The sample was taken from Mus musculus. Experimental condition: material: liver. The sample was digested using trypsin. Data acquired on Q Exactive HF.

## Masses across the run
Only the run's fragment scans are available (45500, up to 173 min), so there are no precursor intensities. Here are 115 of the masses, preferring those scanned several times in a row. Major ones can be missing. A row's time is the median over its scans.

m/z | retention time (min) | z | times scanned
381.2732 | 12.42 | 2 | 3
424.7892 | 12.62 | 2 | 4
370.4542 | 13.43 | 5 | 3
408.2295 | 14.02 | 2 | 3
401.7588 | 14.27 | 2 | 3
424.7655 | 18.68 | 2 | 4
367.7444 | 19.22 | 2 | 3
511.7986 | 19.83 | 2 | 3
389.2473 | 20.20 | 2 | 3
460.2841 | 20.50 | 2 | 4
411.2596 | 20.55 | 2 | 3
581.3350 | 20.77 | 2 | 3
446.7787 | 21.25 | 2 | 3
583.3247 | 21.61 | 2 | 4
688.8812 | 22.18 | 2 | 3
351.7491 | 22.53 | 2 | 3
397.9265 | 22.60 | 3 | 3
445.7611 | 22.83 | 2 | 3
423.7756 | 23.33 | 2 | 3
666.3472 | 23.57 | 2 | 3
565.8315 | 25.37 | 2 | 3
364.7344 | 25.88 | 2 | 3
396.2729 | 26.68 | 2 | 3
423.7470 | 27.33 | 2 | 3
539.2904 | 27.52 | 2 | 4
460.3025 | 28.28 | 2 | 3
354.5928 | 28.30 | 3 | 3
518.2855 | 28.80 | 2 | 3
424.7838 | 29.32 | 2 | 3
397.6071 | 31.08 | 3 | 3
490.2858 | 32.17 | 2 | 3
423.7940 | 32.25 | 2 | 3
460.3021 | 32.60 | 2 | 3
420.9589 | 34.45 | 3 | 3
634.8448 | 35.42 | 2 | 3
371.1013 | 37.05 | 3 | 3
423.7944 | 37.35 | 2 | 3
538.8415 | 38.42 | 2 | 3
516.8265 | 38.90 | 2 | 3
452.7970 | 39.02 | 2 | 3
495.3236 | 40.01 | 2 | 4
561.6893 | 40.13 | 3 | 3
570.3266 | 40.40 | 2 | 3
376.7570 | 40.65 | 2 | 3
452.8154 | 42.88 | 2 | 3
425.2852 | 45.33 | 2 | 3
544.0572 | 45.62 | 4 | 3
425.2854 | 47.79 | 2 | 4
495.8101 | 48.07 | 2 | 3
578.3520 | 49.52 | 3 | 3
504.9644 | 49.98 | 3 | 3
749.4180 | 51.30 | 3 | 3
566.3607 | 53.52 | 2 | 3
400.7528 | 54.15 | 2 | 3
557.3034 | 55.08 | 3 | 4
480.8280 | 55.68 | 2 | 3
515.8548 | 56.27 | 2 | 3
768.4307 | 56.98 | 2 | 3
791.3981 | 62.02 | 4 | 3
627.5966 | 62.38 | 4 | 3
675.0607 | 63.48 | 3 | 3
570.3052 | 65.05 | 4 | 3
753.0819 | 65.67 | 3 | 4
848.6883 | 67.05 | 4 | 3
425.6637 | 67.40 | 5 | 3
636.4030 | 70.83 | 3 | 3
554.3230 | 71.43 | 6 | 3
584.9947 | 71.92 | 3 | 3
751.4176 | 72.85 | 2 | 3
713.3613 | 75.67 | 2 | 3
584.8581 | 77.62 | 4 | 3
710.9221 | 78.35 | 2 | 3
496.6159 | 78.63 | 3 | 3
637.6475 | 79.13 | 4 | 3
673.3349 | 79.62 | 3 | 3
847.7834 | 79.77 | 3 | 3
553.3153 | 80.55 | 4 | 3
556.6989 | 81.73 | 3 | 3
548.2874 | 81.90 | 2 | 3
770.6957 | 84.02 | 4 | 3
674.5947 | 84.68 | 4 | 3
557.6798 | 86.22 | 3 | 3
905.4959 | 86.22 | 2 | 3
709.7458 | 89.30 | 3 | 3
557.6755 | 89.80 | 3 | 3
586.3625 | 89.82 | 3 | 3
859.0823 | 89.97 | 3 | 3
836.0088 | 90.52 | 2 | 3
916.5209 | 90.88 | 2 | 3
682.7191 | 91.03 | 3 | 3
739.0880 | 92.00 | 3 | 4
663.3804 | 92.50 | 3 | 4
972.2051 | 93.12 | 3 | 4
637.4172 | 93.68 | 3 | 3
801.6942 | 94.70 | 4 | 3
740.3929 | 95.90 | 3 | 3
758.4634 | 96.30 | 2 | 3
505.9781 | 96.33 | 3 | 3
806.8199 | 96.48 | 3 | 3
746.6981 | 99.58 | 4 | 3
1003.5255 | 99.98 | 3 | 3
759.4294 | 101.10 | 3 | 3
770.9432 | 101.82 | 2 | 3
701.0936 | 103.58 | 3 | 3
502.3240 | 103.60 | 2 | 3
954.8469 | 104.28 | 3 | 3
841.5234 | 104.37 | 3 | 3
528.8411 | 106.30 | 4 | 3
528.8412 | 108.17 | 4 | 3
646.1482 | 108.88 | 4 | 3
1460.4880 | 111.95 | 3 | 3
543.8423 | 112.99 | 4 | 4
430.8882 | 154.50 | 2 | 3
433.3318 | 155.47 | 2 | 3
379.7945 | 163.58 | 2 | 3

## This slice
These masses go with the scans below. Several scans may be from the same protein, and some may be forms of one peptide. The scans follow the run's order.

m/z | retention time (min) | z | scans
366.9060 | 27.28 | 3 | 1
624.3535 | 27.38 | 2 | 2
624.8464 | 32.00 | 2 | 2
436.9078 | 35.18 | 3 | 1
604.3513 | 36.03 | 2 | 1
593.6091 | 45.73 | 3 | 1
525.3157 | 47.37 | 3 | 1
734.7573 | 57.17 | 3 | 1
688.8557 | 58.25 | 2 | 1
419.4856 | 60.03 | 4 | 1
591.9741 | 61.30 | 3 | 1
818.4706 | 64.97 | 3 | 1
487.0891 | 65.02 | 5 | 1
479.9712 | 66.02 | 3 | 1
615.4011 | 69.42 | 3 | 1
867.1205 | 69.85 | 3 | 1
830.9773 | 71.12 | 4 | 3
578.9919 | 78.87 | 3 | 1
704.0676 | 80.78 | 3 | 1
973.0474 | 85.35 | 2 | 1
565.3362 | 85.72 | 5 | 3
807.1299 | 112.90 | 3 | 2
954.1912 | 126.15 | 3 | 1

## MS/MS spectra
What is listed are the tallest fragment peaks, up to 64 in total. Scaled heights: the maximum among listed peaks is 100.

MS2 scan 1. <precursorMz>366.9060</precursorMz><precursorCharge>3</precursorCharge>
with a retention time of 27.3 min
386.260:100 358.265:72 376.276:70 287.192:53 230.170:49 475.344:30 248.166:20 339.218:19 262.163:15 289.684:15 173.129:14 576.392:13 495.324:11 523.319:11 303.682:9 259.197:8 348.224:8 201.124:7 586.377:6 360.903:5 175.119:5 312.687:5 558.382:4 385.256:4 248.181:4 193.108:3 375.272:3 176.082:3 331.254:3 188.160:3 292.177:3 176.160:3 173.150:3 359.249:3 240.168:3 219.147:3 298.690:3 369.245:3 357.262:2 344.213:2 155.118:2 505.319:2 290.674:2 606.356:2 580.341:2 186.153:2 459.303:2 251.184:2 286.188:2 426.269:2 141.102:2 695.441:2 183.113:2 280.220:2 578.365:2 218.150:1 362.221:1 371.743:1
Top hit: not identified

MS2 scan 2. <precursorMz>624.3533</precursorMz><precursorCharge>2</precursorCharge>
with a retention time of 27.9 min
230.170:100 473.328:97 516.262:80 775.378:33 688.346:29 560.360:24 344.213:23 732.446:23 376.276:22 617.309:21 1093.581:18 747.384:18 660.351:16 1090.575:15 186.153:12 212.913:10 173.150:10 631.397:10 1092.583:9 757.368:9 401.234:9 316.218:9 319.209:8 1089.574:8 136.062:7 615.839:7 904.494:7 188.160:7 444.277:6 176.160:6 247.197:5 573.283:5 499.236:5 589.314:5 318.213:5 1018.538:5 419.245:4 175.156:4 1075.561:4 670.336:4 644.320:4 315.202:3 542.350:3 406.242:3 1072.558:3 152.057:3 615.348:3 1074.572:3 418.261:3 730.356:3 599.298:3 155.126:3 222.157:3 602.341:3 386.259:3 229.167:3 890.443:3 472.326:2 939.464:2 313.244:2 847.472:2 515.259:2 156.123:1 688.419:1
Top hit: (tmt)-NGDTASPK(tmt)
Reliability: 0.99
Close rivals: none found
Protein: Protein disulfide-isomerase (P4hb, P09103)
Ion assignments: 376.276 -> y1 | 473.328 -> y2 | 560.360 -> y3 | 631.397 -> y4 | 732.446 -> y5 | 847.472 -> y6 | 904.494 -> y7 | 344.213 -> b1 | 401.234 -> b2 | 516.262 -> b3 | 617.309 -> b4 | 688.346 -> b5 | 775.378 -> b6 | 542.350 -> y3-18 | 499.236 -> b3-17 | 599.298 -> b4-18 | 670.336 -> b5-18 | 757.368 -> b6-18 | 316.218 -> a1 | 589.314 -> a4 | 660.351 -> a5 | 747.384 -> a6 | 615.348 -> p-18(2+) | 615.839 -> p-17(2+) | 230.170 -> whole tag

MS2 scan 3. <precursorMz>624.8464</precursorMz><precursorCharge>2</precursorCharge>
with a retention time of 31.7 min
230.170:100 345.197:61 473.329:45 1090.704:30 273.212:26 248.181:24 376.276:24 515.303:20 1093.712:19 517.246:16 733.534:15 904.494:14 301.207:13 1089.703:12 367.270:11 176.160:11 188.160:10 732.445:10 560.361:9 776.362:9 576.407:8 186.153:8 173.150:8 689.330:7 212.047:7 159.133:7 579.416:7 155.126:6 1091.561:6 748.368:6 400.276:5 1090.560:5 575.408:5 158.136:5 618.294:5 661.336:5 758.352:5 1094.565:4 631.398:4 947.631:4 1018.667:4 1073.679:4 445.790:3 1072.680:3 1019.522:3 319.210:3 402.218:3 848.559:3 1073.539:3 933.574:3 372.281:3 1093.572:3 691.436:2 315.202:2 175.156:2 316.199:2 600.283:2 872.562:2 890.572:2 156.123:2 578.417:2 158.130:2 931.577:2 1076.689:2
Relative to scan 2, this peptide measures about 0.99 Da heavier. The peaks in common include scan 2's y1, y2, y3, y4, y5 and y7. Moved by the same mass: that scan's b1 to 345.197, b2 to 402.218, b3 to 517.246, b4 to 618.294, b5 to 689.330.
Top hit: (tmt)-N(deam)GDTASPK(tmt)
Reliability: 0.99
Close rivals: none found
Protein: Protein disulfide-isomerase (P4hb, P09103)
Ion assignments: 376.276 -> y1 | 473.329 -> y2 | 560.361 -> y3 | 631.398 -> y4 | 316.199 -> y4(2+) | 732.445 -> y5 | 904.494 -> y7 | 345.197 -> b1 | 402.218 -> b2 | 517.246 -> b3 | 618.294 -> b4 | 689.330 -> b5 | 776.362 -> b6 | 600.283 -> b4-18 | 758.352 -> b6-18 | 661.336 -> a5 | 748.368 -> a6 | 230.170 -> whole tag

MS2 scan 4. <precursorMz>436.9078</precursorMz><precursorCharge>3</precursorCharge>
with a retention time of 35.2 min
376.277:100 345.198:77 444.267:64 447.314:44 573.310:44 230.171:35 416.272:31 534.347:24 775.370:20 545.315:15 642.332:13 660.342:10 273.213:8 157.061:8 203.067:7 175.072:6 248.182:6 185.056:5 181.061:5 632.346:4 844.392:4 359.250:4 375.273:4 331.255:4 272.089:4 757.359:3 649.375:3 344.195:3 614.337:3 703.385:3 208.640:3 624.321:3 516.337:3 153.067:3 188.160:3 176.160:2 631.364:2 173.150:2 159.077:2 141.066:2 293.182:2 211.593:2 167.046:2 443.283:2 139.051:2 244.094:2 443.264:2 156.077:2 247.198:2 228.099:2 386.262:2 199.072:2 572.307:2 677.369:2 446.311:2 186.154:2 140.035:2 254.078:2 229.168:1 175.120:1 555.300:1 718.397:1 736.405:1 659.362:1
Top hit: (tmt)-DVESDSAK(tmt)
Reliability: 0.99
Close rivals: none found
Protein: Protein disulfide-isomerase (P4hb, P09103)
Ion assignments: 376.277 -> y1 | 447.314 -> y2 | 534.347 -> y3 | 649.375 -> y4 | 736.405 -> y5 | 345.198 -> b1 | 444.267 -> b2 | 573.310 -> b3 | 660.342 -> b4 | 775.370 -> b5 | 359.250 -> y1-17 | 516.337 -> y3-18 | 631.364 -> y4-18 | 632.346 -> y4-17 | 718.397 -> y5-18 | 555.300 -> b3-18 | 642.332 -> b4-18 | 757.359 -> b5-18 | 844.392 -> b6-18 | 416.272 -> a2 | 545.315 -> a3 | 141.066 -> int. SA-18 | 159.077 -> int. SA | 175.072 -> int. SD-28 | 185.056 -> int. SD-18 | 203.067 -> int. SD | 230.171 -> whole tag

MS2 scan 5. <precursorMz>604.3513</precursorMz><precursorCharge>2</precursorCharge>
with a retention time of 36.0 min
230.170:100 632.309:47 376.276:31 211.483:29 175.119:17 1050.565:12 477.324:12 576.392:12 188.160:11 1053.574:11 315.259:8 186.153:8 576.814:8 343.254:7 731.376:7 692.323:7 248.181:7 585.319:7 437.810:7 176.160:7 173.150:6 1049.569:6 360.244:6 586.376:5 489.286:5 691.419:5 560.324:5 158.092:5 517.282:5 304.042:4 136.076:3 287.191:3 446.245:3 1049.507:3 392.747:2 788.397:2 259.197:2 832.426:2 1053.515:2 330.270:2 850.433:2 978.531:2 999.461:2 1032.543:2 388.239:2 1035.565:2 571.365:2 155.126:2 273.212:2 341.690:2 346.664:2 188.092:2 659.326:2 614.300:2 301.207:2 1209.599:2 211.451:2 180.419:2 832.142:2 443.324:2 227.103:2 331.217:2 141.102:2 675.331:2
Top hit: (tmt)-GTEDVTK(tmt)
Reliability: 0.99
Close rivals: none found
Protein: Solute carrier family 2, facilitated glucose transporter member 2 (Slc2a2, P14246)
Ion assignments: 376.276 -> y1 | 477.324 -> y2 | 576.392 -> y3 | 691.419 -> y4 | 287.191 -> b1 | 388.239 -> b2 | 517.282 -> b3 | 632.309 -> b4 | 731.376 -> b5 | 832.426 -> b6 | 614.300 -> b4-18 | 259.197 -> a1 | 360.244 -> a2 | 489.286 -> a3 | 230.170 -> whole tag

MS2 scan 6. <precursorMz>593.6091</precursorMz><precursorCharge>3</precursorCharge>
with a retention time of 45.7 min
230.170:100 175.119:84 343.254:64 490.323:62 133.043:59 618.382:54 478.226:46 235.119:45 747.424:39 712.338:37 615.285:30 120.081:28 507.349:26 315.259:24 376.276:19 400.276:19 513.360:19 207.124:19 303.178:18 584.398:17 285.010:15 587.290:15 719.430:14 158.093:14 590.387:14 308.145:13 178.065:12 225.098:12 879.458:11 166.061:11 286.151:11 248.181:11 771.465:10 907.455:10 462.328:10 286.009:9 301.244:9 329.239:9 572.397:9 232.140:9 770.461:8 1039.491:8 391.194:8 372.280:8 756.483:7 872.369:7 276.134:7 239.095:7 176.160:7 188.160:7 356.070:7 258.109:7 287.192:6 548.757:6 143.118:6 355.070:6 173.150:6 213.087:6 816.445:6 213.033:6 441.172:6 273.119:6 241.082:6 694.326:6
Top hit: (tmt)-LFQEC(cam)C(cam)PHSTDR
Reliability: 0.99
Close rivals: none found
Protein: Heterogeneous nuclear ribonucleoprotein K (Hnrnpk, P61979)
Ion assignments: 175.119 -> y1 | 391.194 -> y3 | 478.226 -> y4 | 615.285 -> y5 | 308.145 -> y5(2+) | 712.338 -> y6 | 872.369 -> y7 | 343.254 -> b1 | 490.323 -> b2 | 618.382 -> b3 | 747.424 -> b4 | 907.455 -> b5 | 158.093 -> y1-17 | 273.119 -> y2-17 | 694.326 -> y6-18 | 315.259 -> a1 | 462.328 -> a2 | 590.387 -> a3 | 719.430 -> a4 | 879.458 -> a5 | 207.124 -> int. PH-28 | 225.098 -> int. HS | 235.119 -> int. PH | 258.109 -> int. QE | 276.134 -> int. FQ | 441.172 -> int. HSTD | 120.081 -> immonium F | 133.043 -> immonium C(cam) | 230.170 -> whole tag

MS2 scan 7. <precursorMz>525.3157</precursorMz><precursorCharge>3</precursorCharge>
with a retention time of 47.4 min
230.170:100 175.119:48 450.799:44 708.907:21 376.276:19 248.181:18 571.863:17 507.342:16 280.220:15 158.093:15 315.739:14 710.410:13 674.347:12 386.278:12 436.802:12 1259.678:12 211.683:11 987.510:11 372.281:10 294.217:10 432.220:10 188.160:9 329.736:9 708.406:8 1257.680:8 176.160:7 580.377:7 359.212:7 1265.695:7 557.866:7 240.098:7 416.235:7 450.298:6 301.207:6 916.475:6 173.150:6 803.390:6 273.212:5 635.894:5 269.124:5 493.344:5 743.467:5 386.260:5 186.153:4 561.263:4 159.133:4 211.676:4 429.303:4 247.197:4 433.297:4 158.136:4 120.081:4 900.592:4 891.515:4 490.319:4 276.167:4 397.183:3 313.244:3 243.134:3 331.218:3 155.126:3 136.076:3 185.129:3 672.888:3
Top hit: (tmt)-K(tmt)ALELEQER
Reliability: 0.99
Close rivals: none found
Protein: Radixin (Rdx, P26043)
Ion assignments: 175.119 -> y1 | 432.220 -> y3 | 561.263 -> y4 | 674.347 -> y5 | 803.390 -> y6 | 916.475 -> y7 | 987.510 -> y8 | 294.217 -> b1(2+) | 329.736 -> b2(2+) | 386.278 -> b3(2+) | 900.592 -> b4 | 450.799 -> b4(2+) | 507.342 -> b5(2+) | 571.863 -> b6(2+) | 635.894 -> b7(2+) | 158.093 -> y1-17 | 230.170 -> whole tag

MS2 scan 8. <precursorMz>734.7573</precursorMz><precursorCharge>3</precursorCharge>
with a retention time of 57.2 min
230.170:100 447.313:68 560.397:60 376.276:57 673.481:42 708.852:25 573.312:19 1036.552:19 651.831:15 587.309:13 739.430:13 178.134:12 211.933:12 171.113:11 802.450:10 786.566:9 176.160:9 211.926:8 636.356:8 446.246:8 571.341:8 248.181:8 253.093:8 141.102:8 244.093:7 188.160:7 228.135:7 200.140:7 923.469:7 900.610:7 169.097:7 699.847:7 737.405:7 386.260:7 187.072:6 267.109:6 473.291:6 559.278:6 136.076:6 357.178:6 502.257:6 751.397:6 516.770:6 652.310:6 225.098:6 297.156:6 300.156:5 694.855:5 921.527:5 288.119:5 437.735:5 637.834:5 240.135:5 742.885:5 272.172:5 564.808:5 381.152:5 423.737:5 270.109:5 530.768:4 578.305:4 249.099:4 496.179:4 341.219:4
Top hit: LGETYK(tmt)DHENIIIAK(tmt)
Reliability: 0.99
Close rivals: none found
Protein: Protein disulfide-isomerase (P4hb, P09103)
Ion assignments: 376.276 -> y1 | 447.313 -> y2 | 560.397 -> y3 | 673.481 -> y4 | 786.566 -> y5 | 900.610 -> y6 | 171.113 -> b2 | 300.156 -> b3 | 921.527 -> b6 | 1036.552 -> b7 | 587.309 -> b8(2+) | 651.831 -> b9(2+) | 708.852 -> b10(2+) | 578.305 -> b8-18(2+) | 699.847 -> b10-18(2+) | 187.072 -> int. GE | 200.140 -> int. NI-28 | 225.098 -> int. DH-28 | 228.135 -> int. NI | 244.093 -> int. EN | 249.099 -> int. HE-18 | 253.093 -> int. DH | 267.109 -> int. HE | 270.109 -> int. GET-18 | 288.119 -> int. GET | 341.219 -> int. NII | 357.178 -> int. ENI | 381.152 -> int. HEN | 473.291 -> int. K(tmt)D | 496.179 -> int. DHEN | 636.356 -> int. YK(tmt)D | 737.405 -> int. TYK(tmt)D | 136.076 -> immonium Y | 230.170 -> whole tag

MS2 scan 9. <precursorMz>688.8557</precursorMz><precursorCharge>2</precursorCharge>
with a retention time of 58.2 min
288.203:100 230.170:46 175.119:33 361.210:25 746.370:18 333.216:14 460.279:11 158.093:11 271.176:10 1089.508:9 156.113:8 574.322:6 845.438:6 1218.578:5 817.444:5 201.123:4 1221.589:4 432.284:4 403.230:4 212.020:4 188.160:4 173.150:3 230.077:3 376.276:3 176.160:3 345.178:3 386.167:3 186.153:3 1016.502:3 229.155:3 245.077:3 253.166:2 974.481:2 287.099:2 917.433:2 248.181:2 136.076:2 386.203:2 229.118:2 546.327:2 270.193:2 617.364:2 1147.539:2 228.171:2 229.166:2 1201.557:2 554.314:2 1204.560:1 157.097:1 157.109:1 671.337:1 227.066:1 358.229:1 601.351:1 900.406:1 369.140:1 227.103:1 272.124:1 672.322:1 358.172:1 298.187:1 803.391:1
Top hit: (tmt)-MVNDGVEDLR
Reliability: 0.99
Close rivals: none found
Protein: Glutathione S-transferase P 1 (Gstp1, P19157) (or a close relative)
Ion assignments: 175.119 -> y1 | 288.203 -> y2 | 403.230 -> y3 | 803.391 -> y7 | 917.433 -> y8 | 1016.502 -> y9 | 361.210 -> b1 | 460.279 -> b2 | 574.322 -> b3 | 746.370 -> b5 | 845.438 -> b6 | 974.481 -> b7 | 1089.508 -> b8 | 157.109 -> y1-18 | 158.093 -> y1-17 | 270.193 -> y2-18 | 271.176 -> y2-17 | 386.203 -> y3-17 | 900.406 -> y8-17 | 671.337 -> b4-18 | 672.322 -> b4-17 | 333.216 -> a1 | 432.284 -> a2 | 546.327 -> a3 | 817.444 -> a6 | 157.097 -> int. GV | 201.123 -> int. VE-28 | 227.066 -> int. ED-18 | 229.118 -> int. VE | 230.077 -> int. ND | 245.077 -> int. ED | 272.124 -> int. DGV | 287.099 -> int. NDG | 386.167 -> int. VNDG | 230.170 -> whole tag

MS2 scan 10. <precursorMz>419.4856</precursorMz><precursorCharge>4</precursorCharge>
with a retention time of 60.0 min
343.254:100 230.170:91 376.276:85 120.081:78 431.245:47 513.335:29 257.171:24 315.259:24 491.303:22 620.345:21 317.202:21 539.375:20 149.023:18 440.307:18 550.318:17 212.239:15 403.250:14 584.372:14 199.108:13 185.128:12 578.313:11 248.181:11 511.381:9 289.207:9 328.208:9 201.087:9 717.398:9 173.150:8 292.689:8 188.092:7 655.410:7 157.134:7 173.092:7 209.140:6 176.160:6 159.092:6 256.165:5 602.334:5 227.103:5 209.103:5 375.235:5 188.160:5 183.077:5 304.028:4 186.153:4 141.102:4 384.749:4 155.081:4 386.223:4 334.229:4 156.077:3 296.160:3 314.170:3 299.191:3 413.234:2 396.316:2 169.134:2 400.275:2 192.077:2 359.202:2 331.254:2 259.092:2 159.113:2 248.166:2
Top hit: (tmt)-SNFEEALAAHK(tmt)
Reliability: 0.99
Close rivals: none found
Protein: Protein disulfide-isomerase (P4hb, P09103)
Ion assignments: 376.276 -> y1 | 513.335 -> y2 | 257.171 -> y2(2+) | 584.372 -> y3 | 292.689 -> y3(2+) | 655.410 -> y4 | 328.208 -> y4(2+) | 384.749 -> y5(2+) | 317.202 -> b1 | 431.245 -> b2 | 578.313 -> b3 | 413.234 -> b2-18 | 289.207 -> a1 | 403.250 -> a2 | 550.318 -> a3 | 157.134 -> int. AL-28 | 173.092 -> int. EA-28 | 183.077 -> int. EA-18 | 185.128 -> int. AL | 201.087 -> int. EA | 209.103 -> int. AH | 256.165 -> int. ALA | 259.092 -> int. EE | 296.160 -> int. EAL-18 | 314.170 -> int. EAL | 120.081 -> immonium F | 230.170 -> whole tag

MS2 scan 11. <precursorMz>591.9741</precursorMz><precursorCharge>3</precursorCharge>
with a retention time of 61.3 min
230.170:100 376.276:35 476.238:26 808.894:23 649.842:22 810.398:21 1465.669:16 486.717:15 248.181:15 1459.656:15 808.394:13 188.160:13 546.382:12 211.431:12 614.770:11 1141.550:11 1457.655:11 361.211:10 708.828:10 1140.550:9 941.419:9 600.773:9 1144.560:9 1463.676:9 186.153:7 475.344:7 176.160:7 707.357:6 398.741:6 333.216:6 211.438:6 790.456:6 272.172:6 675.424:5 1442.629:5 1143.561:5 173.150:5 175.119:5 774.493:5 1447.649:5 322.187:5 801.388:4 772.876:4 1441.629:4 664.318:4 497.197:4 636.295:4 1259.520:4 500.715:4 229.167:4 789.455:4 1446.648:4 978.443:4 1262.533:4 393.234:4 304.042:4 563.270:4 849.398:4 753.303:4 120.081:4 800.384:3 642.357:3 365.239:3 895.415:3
Top hit: (tmt)-MDSTANEVEAVK(tmt) plus a sodium ion in place of a proton (+21.982 Da), site not determined
Reliability: 0.90
Close rivals: none found
Protein: Protein disulfide-isomerase (P4hb, P09103)
Ion assignments: 376.276 -> y1 | 475.344 -> y2 | 546.382 -> y3 | 675.424 -> y4 | 774.493 -> y5 | 649.842 -> y10(2+) | 707.357 -> y11(2+) | 361.211 -> b1 | 476.238 -> b2 | 563.270 -> b3 | 664.318 -> b4 | 849.398 -> b6 | 333.216 -> a1 | 230.170 -> whole tag

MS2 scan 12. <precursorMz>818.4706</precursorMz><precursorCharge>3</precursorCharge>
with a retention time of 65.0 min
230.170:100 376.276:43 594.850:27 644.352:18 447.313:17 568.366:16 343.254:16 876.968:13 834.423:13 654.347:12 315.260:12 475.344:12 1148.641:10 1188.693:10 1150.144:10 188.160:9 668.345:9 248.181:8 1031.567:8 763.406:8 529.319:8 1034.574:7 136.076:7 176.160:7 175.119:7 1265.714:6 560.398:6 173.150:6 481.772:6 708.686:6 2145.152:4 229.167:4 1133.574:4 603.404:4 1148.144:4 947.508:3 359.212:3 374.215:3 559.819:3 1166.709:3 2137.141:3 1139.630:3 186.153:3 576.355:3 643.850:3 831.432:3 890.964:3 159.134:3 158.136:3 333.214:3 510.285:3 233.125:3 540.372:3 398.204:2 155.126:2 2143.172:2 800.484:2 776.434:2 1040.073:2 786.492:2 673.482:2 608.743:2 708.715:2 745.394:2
Relative to scan 8, this peptide measures about 251.14 Da heavier. Shared peaks include scan 8's y1, y2, y3 and y4. Moved by the same mass, divided by the ion's charge: scan 8's b10(2+) to 834.423.
Top hit: (tmt)-LGETYK(tmt)DHENIIIAK(tmt) with a sodium ion in place of a proton (+21.982 Da); the site is not settled
Reliability: 0.90
Close rivals: none found
Protein: Protein disulfide-isomerase (P4hb, P09103)
Ion assignments: 376.276 -> y1 | 447.313 -> y2 | 560.398 -> y3 | 673.482 -> y4 | 1188.693 -> y8 | 594.850 -> y8(2+) | 343.254 -> b1 | 529.319 -> b3 | 1265.714 -> b7 | 834.423 -> b10(2+) | 890.964 -> b11(2+) | 947.508 -> b12(2+) | 643.850 -> y9-17(2+) | 315.260 -> a1 | 136.076 -> immonium Y | 230.170 -> whole tag

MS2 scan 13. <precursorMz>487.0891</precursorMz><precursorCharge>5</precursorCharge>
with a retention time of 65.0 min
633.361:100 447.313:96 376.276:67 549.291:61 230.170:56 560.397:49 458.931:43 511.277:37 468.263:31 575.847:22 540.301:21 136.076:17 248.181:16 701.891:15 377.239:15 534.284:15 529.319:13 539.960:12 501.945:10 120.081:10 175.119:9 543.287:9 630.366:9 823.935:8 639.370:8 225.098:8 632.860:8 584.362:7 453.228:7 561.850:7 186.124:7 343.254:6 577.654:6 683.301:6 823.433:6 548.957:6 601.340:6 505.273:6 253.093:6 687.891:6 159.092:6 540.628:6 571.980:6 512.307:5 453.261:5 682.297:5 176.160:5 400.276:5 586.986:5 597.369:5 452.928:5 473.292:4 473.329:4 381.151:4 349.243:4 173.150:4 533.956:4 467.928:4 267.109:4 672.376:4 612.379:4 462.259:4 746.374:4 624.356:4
Against scan 8, this peptide measures about 229.16 Da heavier. Recurring here: scan 8's y1, y2 and y3. Shifted by that mass, divided by the ion's charge: scan 8's b2 to 400.276, b3 to 529.319, b8(2+) to 701.891, b10(2+) to 823.433.
Top hit: (tmt)-LGETYK(tmt)DHENIIIAK(tmt)
Reliability: 0.99
Close rivals: none found
Protein: Protein disulfide-isomerase (P4hb, P09103)
Ion assignments: 376.276 -> y1 | 447.313 -> y2 | 560.397 -> y3 | 343.254 -> b1 | 400.276 -> b2 | 529.319 -> b3 | 630.366 -> b4 | 575.847 -> b6(2+) | 633.361 -> b7(2+) | 701.891 -> b8(2+) | 468.263 -> b8(3+) | 511.277 -> b9(3+) | 823.433 -> b10(2+) | 549.291 -> b10(3+) | 586.986 -> b11(3+) | 632.860 -> y9-17(2+) | 624.356 -> b7-18(2+) | 225.098 -> int. DH-28 | 253.093 -> int. DH | 267.109 -> int. HE | 381.151 -> int. HEN | 473.292 -> int. K(tmt)D | 136.076 -> immonium Y | 230.170 -> whole tag | 823.935 -> b10(2+) 13C

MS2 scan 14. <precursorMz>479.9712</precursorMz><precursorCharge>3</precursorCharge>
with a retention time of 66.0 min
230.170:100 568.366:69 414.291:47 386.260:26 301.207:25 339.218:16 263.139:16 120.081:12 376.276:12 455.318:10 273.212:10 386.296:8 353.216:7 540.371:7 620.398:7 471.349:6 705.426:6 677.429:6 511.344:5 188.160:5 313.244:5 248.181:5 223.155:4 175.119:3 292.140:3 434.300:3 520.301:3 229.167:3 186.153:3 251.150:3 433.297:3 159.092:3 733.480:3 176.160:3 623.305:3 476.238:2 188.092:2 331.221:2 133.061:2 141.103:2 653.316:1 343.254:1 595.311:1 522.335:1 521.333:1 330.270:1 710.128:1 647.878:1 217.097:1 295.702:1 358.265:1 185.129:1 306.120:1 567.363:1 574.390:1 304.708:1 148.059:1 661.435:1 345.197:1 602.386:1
Top hit: (tmt)-ALPGHLK(tmt)PF
Reliability: 0.99
Close rivals: none found
Protein: Glutathione S-transferase P 1 (Gstp1, P19157) (or a close relative)
Ion assignments: 263.139 -> y2 | 620.398 -> y3 | 733.480 -> y4 | 301.207 -> b1 | 414.291 -> b2 | 511.344 -> b3 | 568.366 -> b4 | 705.426 -> b5 | 353.216 -> b5(2+) | 602.386 -> y3-18 | 273.212 -> a1 | 386.296 -> a2 | 540.371 -> a4 | 677.429 -> a5 | 223.155 -> int. HL-28 | 251.150 -> int. HL | 292.140 -> int. PGH | 455.318 -> int. K(tmt)P | 471.349 -> int. LK(tmt) | 120.081 -> immonium F | 230.170 -> whole tag

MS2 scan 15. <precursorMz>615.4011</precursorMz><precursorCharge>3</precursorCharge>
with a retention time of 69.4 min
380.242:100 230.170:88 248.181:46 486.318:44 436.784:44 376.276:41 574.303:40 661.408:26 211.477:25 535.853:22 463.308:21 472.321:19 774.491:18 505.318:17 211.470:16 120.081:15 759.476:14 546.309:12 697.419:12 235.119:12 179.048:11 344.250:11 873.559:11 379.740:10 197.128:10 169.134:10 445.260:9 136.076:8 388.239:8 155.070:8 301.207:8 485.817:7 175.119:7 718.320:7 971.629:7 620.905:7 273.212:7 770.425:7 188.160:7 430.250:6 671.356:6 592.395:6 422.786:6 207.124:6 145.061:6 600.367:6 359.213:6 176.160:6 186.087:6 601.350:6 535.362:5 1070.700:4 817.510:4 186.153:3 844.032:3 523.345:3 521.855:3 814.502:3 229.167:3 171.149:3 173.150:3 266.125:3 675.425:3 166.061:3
Top hit: (tmt)-GK(tmt)DIVVLGVEK(tmt)
Reliability: 0.99
Close rivals: none found
Protein: Proteasome subunit alpha type-7 (Psma7, Q9Z2U0)
Ion assignments: 376.276 -> y1 | 505.318 -> y2 | 661.408 -> y4 | 774.491 -> y5 | 873.559 -> y6 | 759.476 -> b3 | 380.242 -> b3(2+) | 436.784 -> b4(2+) | 971.629 -> b5 | 486.318 -> b5(2+) | 1070.700 -> b6 | 535.853 -> b6(2+) | 592.395 -> b7(2+) | 620.905 -> b8(2+) | 230.170 -> whole tag

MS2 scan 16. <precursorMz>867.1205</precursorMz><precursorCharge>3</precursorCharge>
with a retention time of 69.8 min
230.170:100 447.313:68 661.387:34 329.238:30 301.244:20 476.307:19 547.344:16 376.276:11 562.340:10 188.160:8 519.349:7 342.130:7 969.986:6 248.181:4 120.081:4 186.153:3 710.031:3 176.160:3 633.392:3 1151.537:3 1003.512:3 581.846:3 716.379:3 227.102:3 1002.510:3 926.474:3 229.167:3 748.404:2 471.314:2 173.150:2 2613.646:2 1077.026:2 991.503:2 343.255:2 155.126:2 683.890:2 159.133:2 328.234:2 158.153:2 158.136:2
Top hit: (tmt)-VFANPEDC(cam)AGFGK(tmt)GEN(deam)AK(tmt)
Reliability: 0.99
Close rivals: none found
Protein: Microsomal glutathione S-transferase 1 (Mgst1, Q91VS7)
Ion assignments: 376.276 -> y1 | 447.313 -> y2 | 562.340 -> y3 | 748.404 -> y5 | 581.846 -> y7(2+) | 683.890 -> y9(2+) | 969.986 -> y14(2+) | 329.238 -> b1 | 476.307 -> b2 | 547.344 -> b3 | 661.387 -> b4 | 1002.510 -> b7 | 926.474 -> b13(2+) | 1077.026 -> b16(2+) | 301.244 -> a1 | 519.349 -> a3 | 633.392 -> a4 | 227.102 -> int. PE | 342.130 -> int. PED | 120.081 -> immonium F | 230.170 -> whole tag | 1003.512 -> b7 13C

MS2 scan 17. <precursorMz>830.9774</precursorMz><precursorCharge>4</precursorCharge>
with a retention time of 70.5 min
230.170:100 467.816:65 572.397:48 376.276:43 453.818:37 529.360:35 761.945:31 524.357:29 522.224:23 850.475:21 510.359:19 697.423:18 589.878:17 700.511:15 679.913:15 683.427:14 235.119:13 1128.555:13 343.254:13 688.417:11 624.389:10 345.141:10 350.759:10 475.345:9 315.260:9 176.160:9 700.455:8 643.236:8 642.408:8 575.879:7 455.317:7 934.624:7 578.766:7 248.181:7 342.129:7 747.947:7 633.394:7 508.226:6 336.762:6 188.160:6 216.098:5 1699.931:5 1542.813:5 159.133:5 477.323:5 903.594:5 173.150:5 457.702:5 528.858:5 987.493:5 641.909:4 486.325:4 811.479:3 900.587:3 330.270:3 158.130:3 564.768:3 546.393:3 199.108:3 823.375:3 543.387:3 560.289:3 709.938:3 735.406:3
Top hit: (tmt)-IK(tmt)PHLMSQEVPEDWDK(tmt)QPVK(tmt)
Reliability: 0.99
Close rivals: none found
Protein: Protein disulfide-isomerase (P4hb, P09103)
Ion assignments: 376.276 -> y1 | 475.345 -> y2 | 572.397 -> y3 | 700.455 -> y4 | 529.360 -> y5(2+) | 679.913 -> y7(2+) | 1699.931 -> y10 | 850.475 -> y10(2+) | 343.254 -> b1 | 700.511 -> b2 | 350.759 -> b2(2+) | 934.624 -> b4 | 467.816 -> b4(2+) | 524.357 -> b5(2+) | 589.878 -> b6(2+) | 633.394 -> b7(2+) | 697.423 -> b8(2+) | 761.945 -> b9(2+) | 811.479 -> b10(2+) | 683.427 -> y4-17 | 624.389 -> b7-18(2+) | 688.417 -> b8-18(2+) | 315.260 -> a1 | 216.098 -> int. SQ | 235.119 -> int. PH | 342.129 -> int. PED | 345.141 -> int. SQE | 455.317 -> int. K(tmt)P | 486.325 -> int. K(tmt)Q | 643.236 -> int. PEDWD | 230.170 -> whole tag

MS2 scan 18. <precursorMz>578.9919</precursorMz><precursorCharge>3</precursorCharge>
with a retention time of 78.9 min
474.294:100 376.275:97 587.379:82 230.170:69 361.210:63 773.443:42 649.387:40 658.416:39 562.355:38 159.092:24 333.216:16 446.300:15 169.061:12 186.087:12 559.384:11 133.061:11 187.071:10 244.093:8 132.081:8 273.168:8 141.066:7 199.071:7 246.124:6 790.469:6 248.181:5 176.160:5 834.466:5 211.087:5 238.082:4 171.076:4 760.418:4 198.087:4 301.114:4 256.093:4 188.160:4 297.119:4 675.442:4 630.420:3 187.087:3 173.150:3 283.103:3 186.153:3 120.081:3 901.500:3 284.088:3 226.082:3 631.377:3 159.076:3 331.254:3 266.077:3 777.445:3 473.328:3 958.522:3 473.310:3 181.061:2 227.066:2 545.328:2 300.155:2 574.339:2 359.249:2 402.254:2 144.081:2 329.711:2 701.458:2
Top hit: (tmt)-MLLADQGQSWK(tmt)
Reliability: 0.99
Close rivals: none found
Protein: Glutathione S-transferase P 1 (Gstp1, P19157) (or a close relative)
Ion assignments: 376.275 -> y1 | 562.355 -> y2 | 649.387 -> y3 | 777.445 -> y4 | 834.466 -> y5 | 361.210 -> b1 | 474.294 -> b2 | 587.379 -> b3 | 658.416 -> b4 | 773.443 -> b5 | 901.500 -> b6 | 958.522 -> b7 | 359.249 -> y1-17 | 545.328 -> y2-17 | 273.168 -> y2-17(2+) | 631.377 -> y3-18 | 760.418 -> y4-17 | 333.216 -> a1 | 446.300 -> a2 | 559.384 -> a3 | 630.420 -> a4 | 159.076 -> int. AD-28 | 186.087 -> int. QG | 187.071 -> int. AD | 244.093 -> int. DQ | 300.155 -> int. LAD | 301.114 -> int. DQG | 159.092 -> immonium W | 230.170 -> whole tag

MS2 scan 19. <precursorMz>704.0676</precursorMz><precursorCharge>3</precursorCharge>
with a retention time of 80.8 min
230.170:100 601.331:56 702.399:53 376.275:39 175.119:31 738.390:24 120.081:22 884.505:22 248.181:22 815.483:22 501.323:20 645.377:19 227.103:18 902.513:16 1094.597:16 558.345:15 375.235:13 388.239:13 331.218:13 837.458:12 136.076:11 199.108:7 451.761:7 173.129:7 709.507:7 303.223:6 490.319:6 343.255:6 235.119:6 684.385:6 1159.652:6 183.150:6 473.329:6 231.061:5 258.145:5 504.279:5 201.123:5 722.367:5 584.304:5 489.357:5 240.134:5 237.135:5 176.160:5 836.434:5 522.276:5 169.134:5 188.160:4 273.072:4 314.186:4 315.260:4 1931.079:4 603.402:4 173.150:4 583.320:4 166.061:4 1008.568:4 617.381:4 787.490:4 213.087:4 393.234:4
Top hit: no confident match

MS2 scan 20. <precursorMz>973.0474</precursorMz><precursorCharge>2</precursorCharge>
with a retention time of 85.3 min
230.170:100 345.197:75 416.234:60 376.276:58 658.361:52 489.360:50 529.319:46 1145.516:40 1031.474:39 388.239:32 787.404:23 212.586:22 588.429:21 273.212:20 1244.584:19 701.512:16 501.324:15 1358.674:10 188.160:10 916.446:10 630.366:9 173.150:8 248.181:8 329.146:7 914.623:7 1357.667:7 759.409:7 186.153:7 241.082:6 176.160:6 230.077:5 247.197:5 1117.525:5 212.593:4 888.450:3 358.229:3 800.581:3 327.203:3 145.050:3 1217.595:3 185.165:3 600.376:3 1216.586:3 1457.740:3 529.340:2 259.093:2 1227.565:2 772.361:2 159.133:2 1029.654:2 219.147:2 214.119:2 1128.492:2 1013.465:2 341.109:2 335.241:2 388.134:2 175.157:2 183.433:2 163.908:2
Top hit: (tmt)-DALEEEDNVLVLK(tmt)
Reliability: 0.99
Close rivals: none found
Protein: Protein disulfide-isomerase (P4hb, P09103)
Ion assignments: 376.276 -> y1 | 489.360 -> y2 | 588.429 -> y3 | 701.512 -> y4 | 800.581 -> y5 | 914.623 -> y6 | 1029.654 -> y7 | 345.197 -> b1 | 416.234 -> b2 | 529.319 -> b3 | 658.361 -> b4 | 787.404 -> b5 | 916.446 -> b6 | 1031.474 -> b7 | 1145.516 -> b8 | 1244.584 -> b9 | 1357.667 -> b10 | 1013.465 -> b7-18 | 1128.492 -> b8-17 | 1227.565 -> b9-17 | 388.239 -> a2 | 501.324 -> a3 | 630.366 -> a4 | 759.409 -> a5 | 888.450 -> a6 | 1117.525 -> a8 | 1216.586 -> a9 | 214.119 -> int. NV | 230.077 -> int. DN | 241.082 -> int. EE-18 | 259.093 -> int. EE | 327.203 -> int. NVL | 329.146 -> int. DNV | 388.134 -> int. EEE | 230.170 -> whole tag | 1217.595 -> a9 13C | 1358.674 -> b10 13C

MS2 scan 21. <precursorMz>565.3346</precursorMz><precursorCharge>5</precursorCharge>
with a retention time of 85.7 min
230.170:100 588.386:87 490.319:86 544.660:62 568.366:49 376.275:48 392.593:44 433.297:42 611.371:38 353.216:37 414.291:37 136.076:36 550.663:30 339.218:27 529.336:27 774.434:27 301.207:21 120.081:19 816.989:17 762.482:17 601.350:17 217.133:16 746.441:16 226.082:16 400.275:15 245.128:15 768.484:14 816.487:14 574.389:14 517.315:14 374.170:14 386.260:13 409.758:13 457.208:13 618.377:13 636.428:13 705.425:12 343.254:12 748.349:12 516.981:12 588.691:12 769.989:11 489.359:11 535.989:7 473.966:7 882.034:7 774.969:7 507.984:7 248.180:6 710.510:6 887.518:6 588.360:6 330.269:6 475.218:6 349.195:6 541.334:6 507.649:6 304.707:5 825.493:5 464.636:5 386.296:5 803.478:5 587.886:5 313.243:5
Compared with scan 14, this peptide measures about 1384.74 Da heavier. The peaks in common include that scan's b1, b2, b4, b5 and b5(2+).
Top hit: (tmt)-ALPGHLK(tmt)PFETLLSQNQGGK(tmt)
Reliability: 0.99
Close rivals: none found
Protein: Glutathione S-transferase P 1 (Gstp1, P19157) (or a close relative)
Ion assignments: 376.275 -> y1 | 433.297 -> y2 | 490.319 -> y3 | 618.377 -> y4 | 301.207 -> b1 | 414.291 -> b2 | 568.366 -> b4 | 705.425 -> b5 | 353.216 -> b5(2+) | 409.758 -> b6(2+) | 588.386 -> b7(2+) | 392.593 -> b7(3+) | 473.966 -> b9(3+) | 774.969 -> b10(2+) | 516.981 -> b10(3+) | 825.493 -> b11(2+) | 550.663 -> b11(3+) | 882.034 -> b12(2+) | 588.360 -> b12(3+) | 601.350 -> y4-17 | 816.487 -> b11-18(2+) | 386.296 -> a2 | 217.133 -> int. PF-28 | 245.128 -> int. PF | 374.170 -> int. PFE | 475.218 -> int. PFET | 762.482 -> int. PGHLK(tmt) | 120.081 -> immonium F | 230.170 -> whole tag | 517.315 -> b10(3+) 13C | 588.691 -> b12(3+) 13C | 816.989 -> b11-18(2+) 13C

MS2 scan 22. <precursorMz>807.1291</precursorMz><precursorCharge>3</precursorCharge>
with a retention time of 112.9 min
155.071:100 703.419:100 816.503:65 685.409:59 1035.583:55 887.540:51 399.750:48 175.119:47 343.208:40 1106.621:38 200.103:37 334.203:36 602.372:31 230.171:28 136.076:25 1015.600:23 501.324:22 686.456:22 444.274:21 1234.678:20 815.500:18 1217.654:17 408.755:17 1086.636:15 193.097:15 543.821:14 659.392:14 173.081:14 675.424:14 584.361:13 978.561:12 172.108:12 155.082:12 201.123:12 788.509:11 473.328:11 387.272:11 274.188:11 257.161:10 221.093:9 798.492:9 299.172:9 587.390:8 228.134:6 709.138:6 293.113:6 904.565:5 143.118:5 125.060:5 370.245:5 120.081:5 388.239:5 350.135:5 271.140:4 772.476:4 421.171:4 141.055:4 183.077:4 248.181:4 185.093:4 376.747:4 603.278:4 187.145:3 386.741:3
Top hit: (tmt)-TGLTTLAQAVQAGYEVTVLVR
Reliability: 0.99
Close rivals: none found
Protein: Flavin reductase (NADPH) (Blvrb, Q923D2)
Ion assignments: 175.119 -> y1 | 274.188 -> y2 | 387.272 -> y3 | 587.390 -> y5 | 686.456 -> y6 | 815.500 -> y7 | 978.561 -> y8 | 1035.583 -> y9 | 1106.621 -> y10 | 1234.678 -> y11 | 388.239 -> b2 | 501.324 -> b3 | 602.372 -> b4 | 703.419 -> b5 | 816.503 -> b6 | 887.540 -> b7 | 1015.600 -> b8 | 1086.636 -> b9 | 257.161 -> y2-17 | 370.245 -> y3-17 | 1217.654 -> y11-17 | 584.361 -> b4-18 | 685.409 -> b5-18 | 798.492 -> b6-18 | 473.328 -> a3 | 675.424 -> a5 | 788.509 -> a6 | 172.108 -> int. AQ-28 | 193.097 -> int. GY-28 | 200.103 -> int. AQ | 201.123 -> int. VT | 221.093 -> int. GY | 228.134 -> int. VQ | 271.140 -> int. AQA | 293.113 -> int. YE | 299.172 -> int. QAV | 350.135 -> int. GYE | 421.171 -> int. AGYE | 136.076 -> immonium Y | 230.171 -> whole tag

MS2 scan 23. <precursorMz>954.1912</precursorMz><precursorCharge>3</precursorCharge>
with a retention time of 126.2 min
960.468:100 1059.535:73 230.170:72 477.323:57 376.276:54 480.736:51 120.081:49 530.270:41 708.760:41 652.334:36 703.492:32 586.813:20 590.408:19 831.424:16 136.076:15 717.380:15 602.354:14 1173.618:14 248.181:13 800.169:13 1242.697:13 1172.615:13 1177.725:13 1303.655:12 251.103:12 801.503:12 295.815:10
Top hit: (tmt)-QLMDNEVLMAFTSYATIILTK(tmt)
Reliability: 0.99
Close rivals: none found
Protein: Microsomal glutathione S-transferase 1 (Mgst1, Q91VS7)
Ion assignments: 376.276 -> y1 | 477.323 -> y2 | 590.408 -> y3 | 703.492 -> y4 | 602.354 -> b3 | 717.380 -> b4 | 831.424 -> b5 | 960.468 -> b6 | 1059.535 -> b7 | 1172.615 -> b8 | 1303.655 -> b9 | 251.103 -> int. SY | 120.081 -> immonium F | 136.076 -> immonium Y | 230.170 -> whole tag | 1173.618 -> b8 13C

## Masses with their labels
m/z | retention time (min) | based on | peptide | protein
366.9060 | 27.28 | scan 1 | unassigned | -
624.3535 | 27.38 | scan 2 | (tmt)-NGDTASPK(tmt) | P4hb
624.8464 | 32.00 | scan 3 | (tmt)-N(deam)GDTASPK(tmt) | P4hb
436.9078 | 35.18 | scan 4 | (tmt)-DVESDSAK(tmt) | P4hb
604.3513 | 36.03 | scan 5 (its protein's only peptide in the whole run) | (tmt)-GTEDVTK(tmt) | Slc2a2 (rests on one peptide)
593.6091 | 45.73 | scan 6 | (tmt)-LFQEC(cam)C(cam)PHSTDR | Hnrnpk
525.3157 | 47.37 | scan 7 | (tmt)-K(tmt)ALELEQER | Rdx
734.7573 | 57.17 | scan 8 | LGETYK(tmt)DHENIIIAK(tmt) | P4hb
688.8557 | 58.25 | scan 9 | (tmt)-MVNDGVEDLR | Gstp1 (or a close relative)
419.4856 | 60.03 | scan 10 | (tmt)-SNFEEALAAHK(tmt) | P4hb
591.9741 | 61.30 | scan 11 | (tmt)-MDSTANEVEAVK(tmt) plus a sodium ion in place of a proton (+21.982 Da), site not determined | P4hb
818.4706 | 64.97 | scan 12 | (tmt)-LGETYK(tmt)DHENIIIAK(tmt) with a sodium ion in place of a proton (+21.982 Da); the site is not settled | P4hb
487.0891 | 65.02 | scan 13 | (tmt)-LGETYK(tmt)DHENIIIAK(tmt) | P4hb
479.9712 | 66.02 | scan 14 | (tmt)-ALPGHLK(tmt)PF | Gstp1 (or a close relative)
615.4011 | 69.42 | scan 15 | (tmt)-GK(tmt)DIVVLGVEK(tmt) | Psma7
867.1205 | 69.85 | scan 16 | (tmt)-VFANPEDC(cam)AGFGK(tmt)GEN(deam)AK(tmt) | Mgst1
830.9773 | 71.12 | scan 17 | (tmt)-IK(tmt)PHLMSQEVPEDWDK(tmt)QPVK(tmt) | P4hb
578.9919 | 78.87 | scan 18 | (tmt)-MLLADQGQSWK(tmt) | Gstp1 (or a close relative)
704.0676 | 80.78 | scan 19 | unassigned | -
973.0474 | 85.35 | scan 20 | (tmt)-DALEEEDNVLVLK(tmt) | P4hb
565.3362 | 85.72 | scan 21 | (tmt)-ALPGHLK(tmt)PFETLLSQNQGGK(tmt) | Gstp1 (or a close relative)
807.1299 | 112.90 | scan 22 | (tmt)-TGLTTLAQAVQAGYEVTVLVR | Blvrb
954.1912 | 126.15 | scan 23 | (tmt)-QLMDNEVLMAFTSYATIILTK(tmt) | Mgst1

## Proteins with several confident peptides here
- Scans 2, 3, 4, 8, 10, 11, 12, 13, 17 and 20: 7 peptides of Protein disulfide-isomerase (P4hb, P09103). These scans cover residues 20-32, 34-44, 109-116, 165-172, 353-372 and 412-438 of its 509 residues.
- Scans 9, 14, 18 and 21: 4 peptides of Glutathione S-transferase P 1 (Gstp1, P19157). These scans cover residues 20-30, 92-101 and 122-141 of its 210 residues. Each could also come from a close relative.
- Scans 16 and 23: 2 peptides of Microsomal glutathione S-transferase 1 (Mgst1, Q91VS7). These scans cover residues 6-26 and 43-60 of its 155 residues.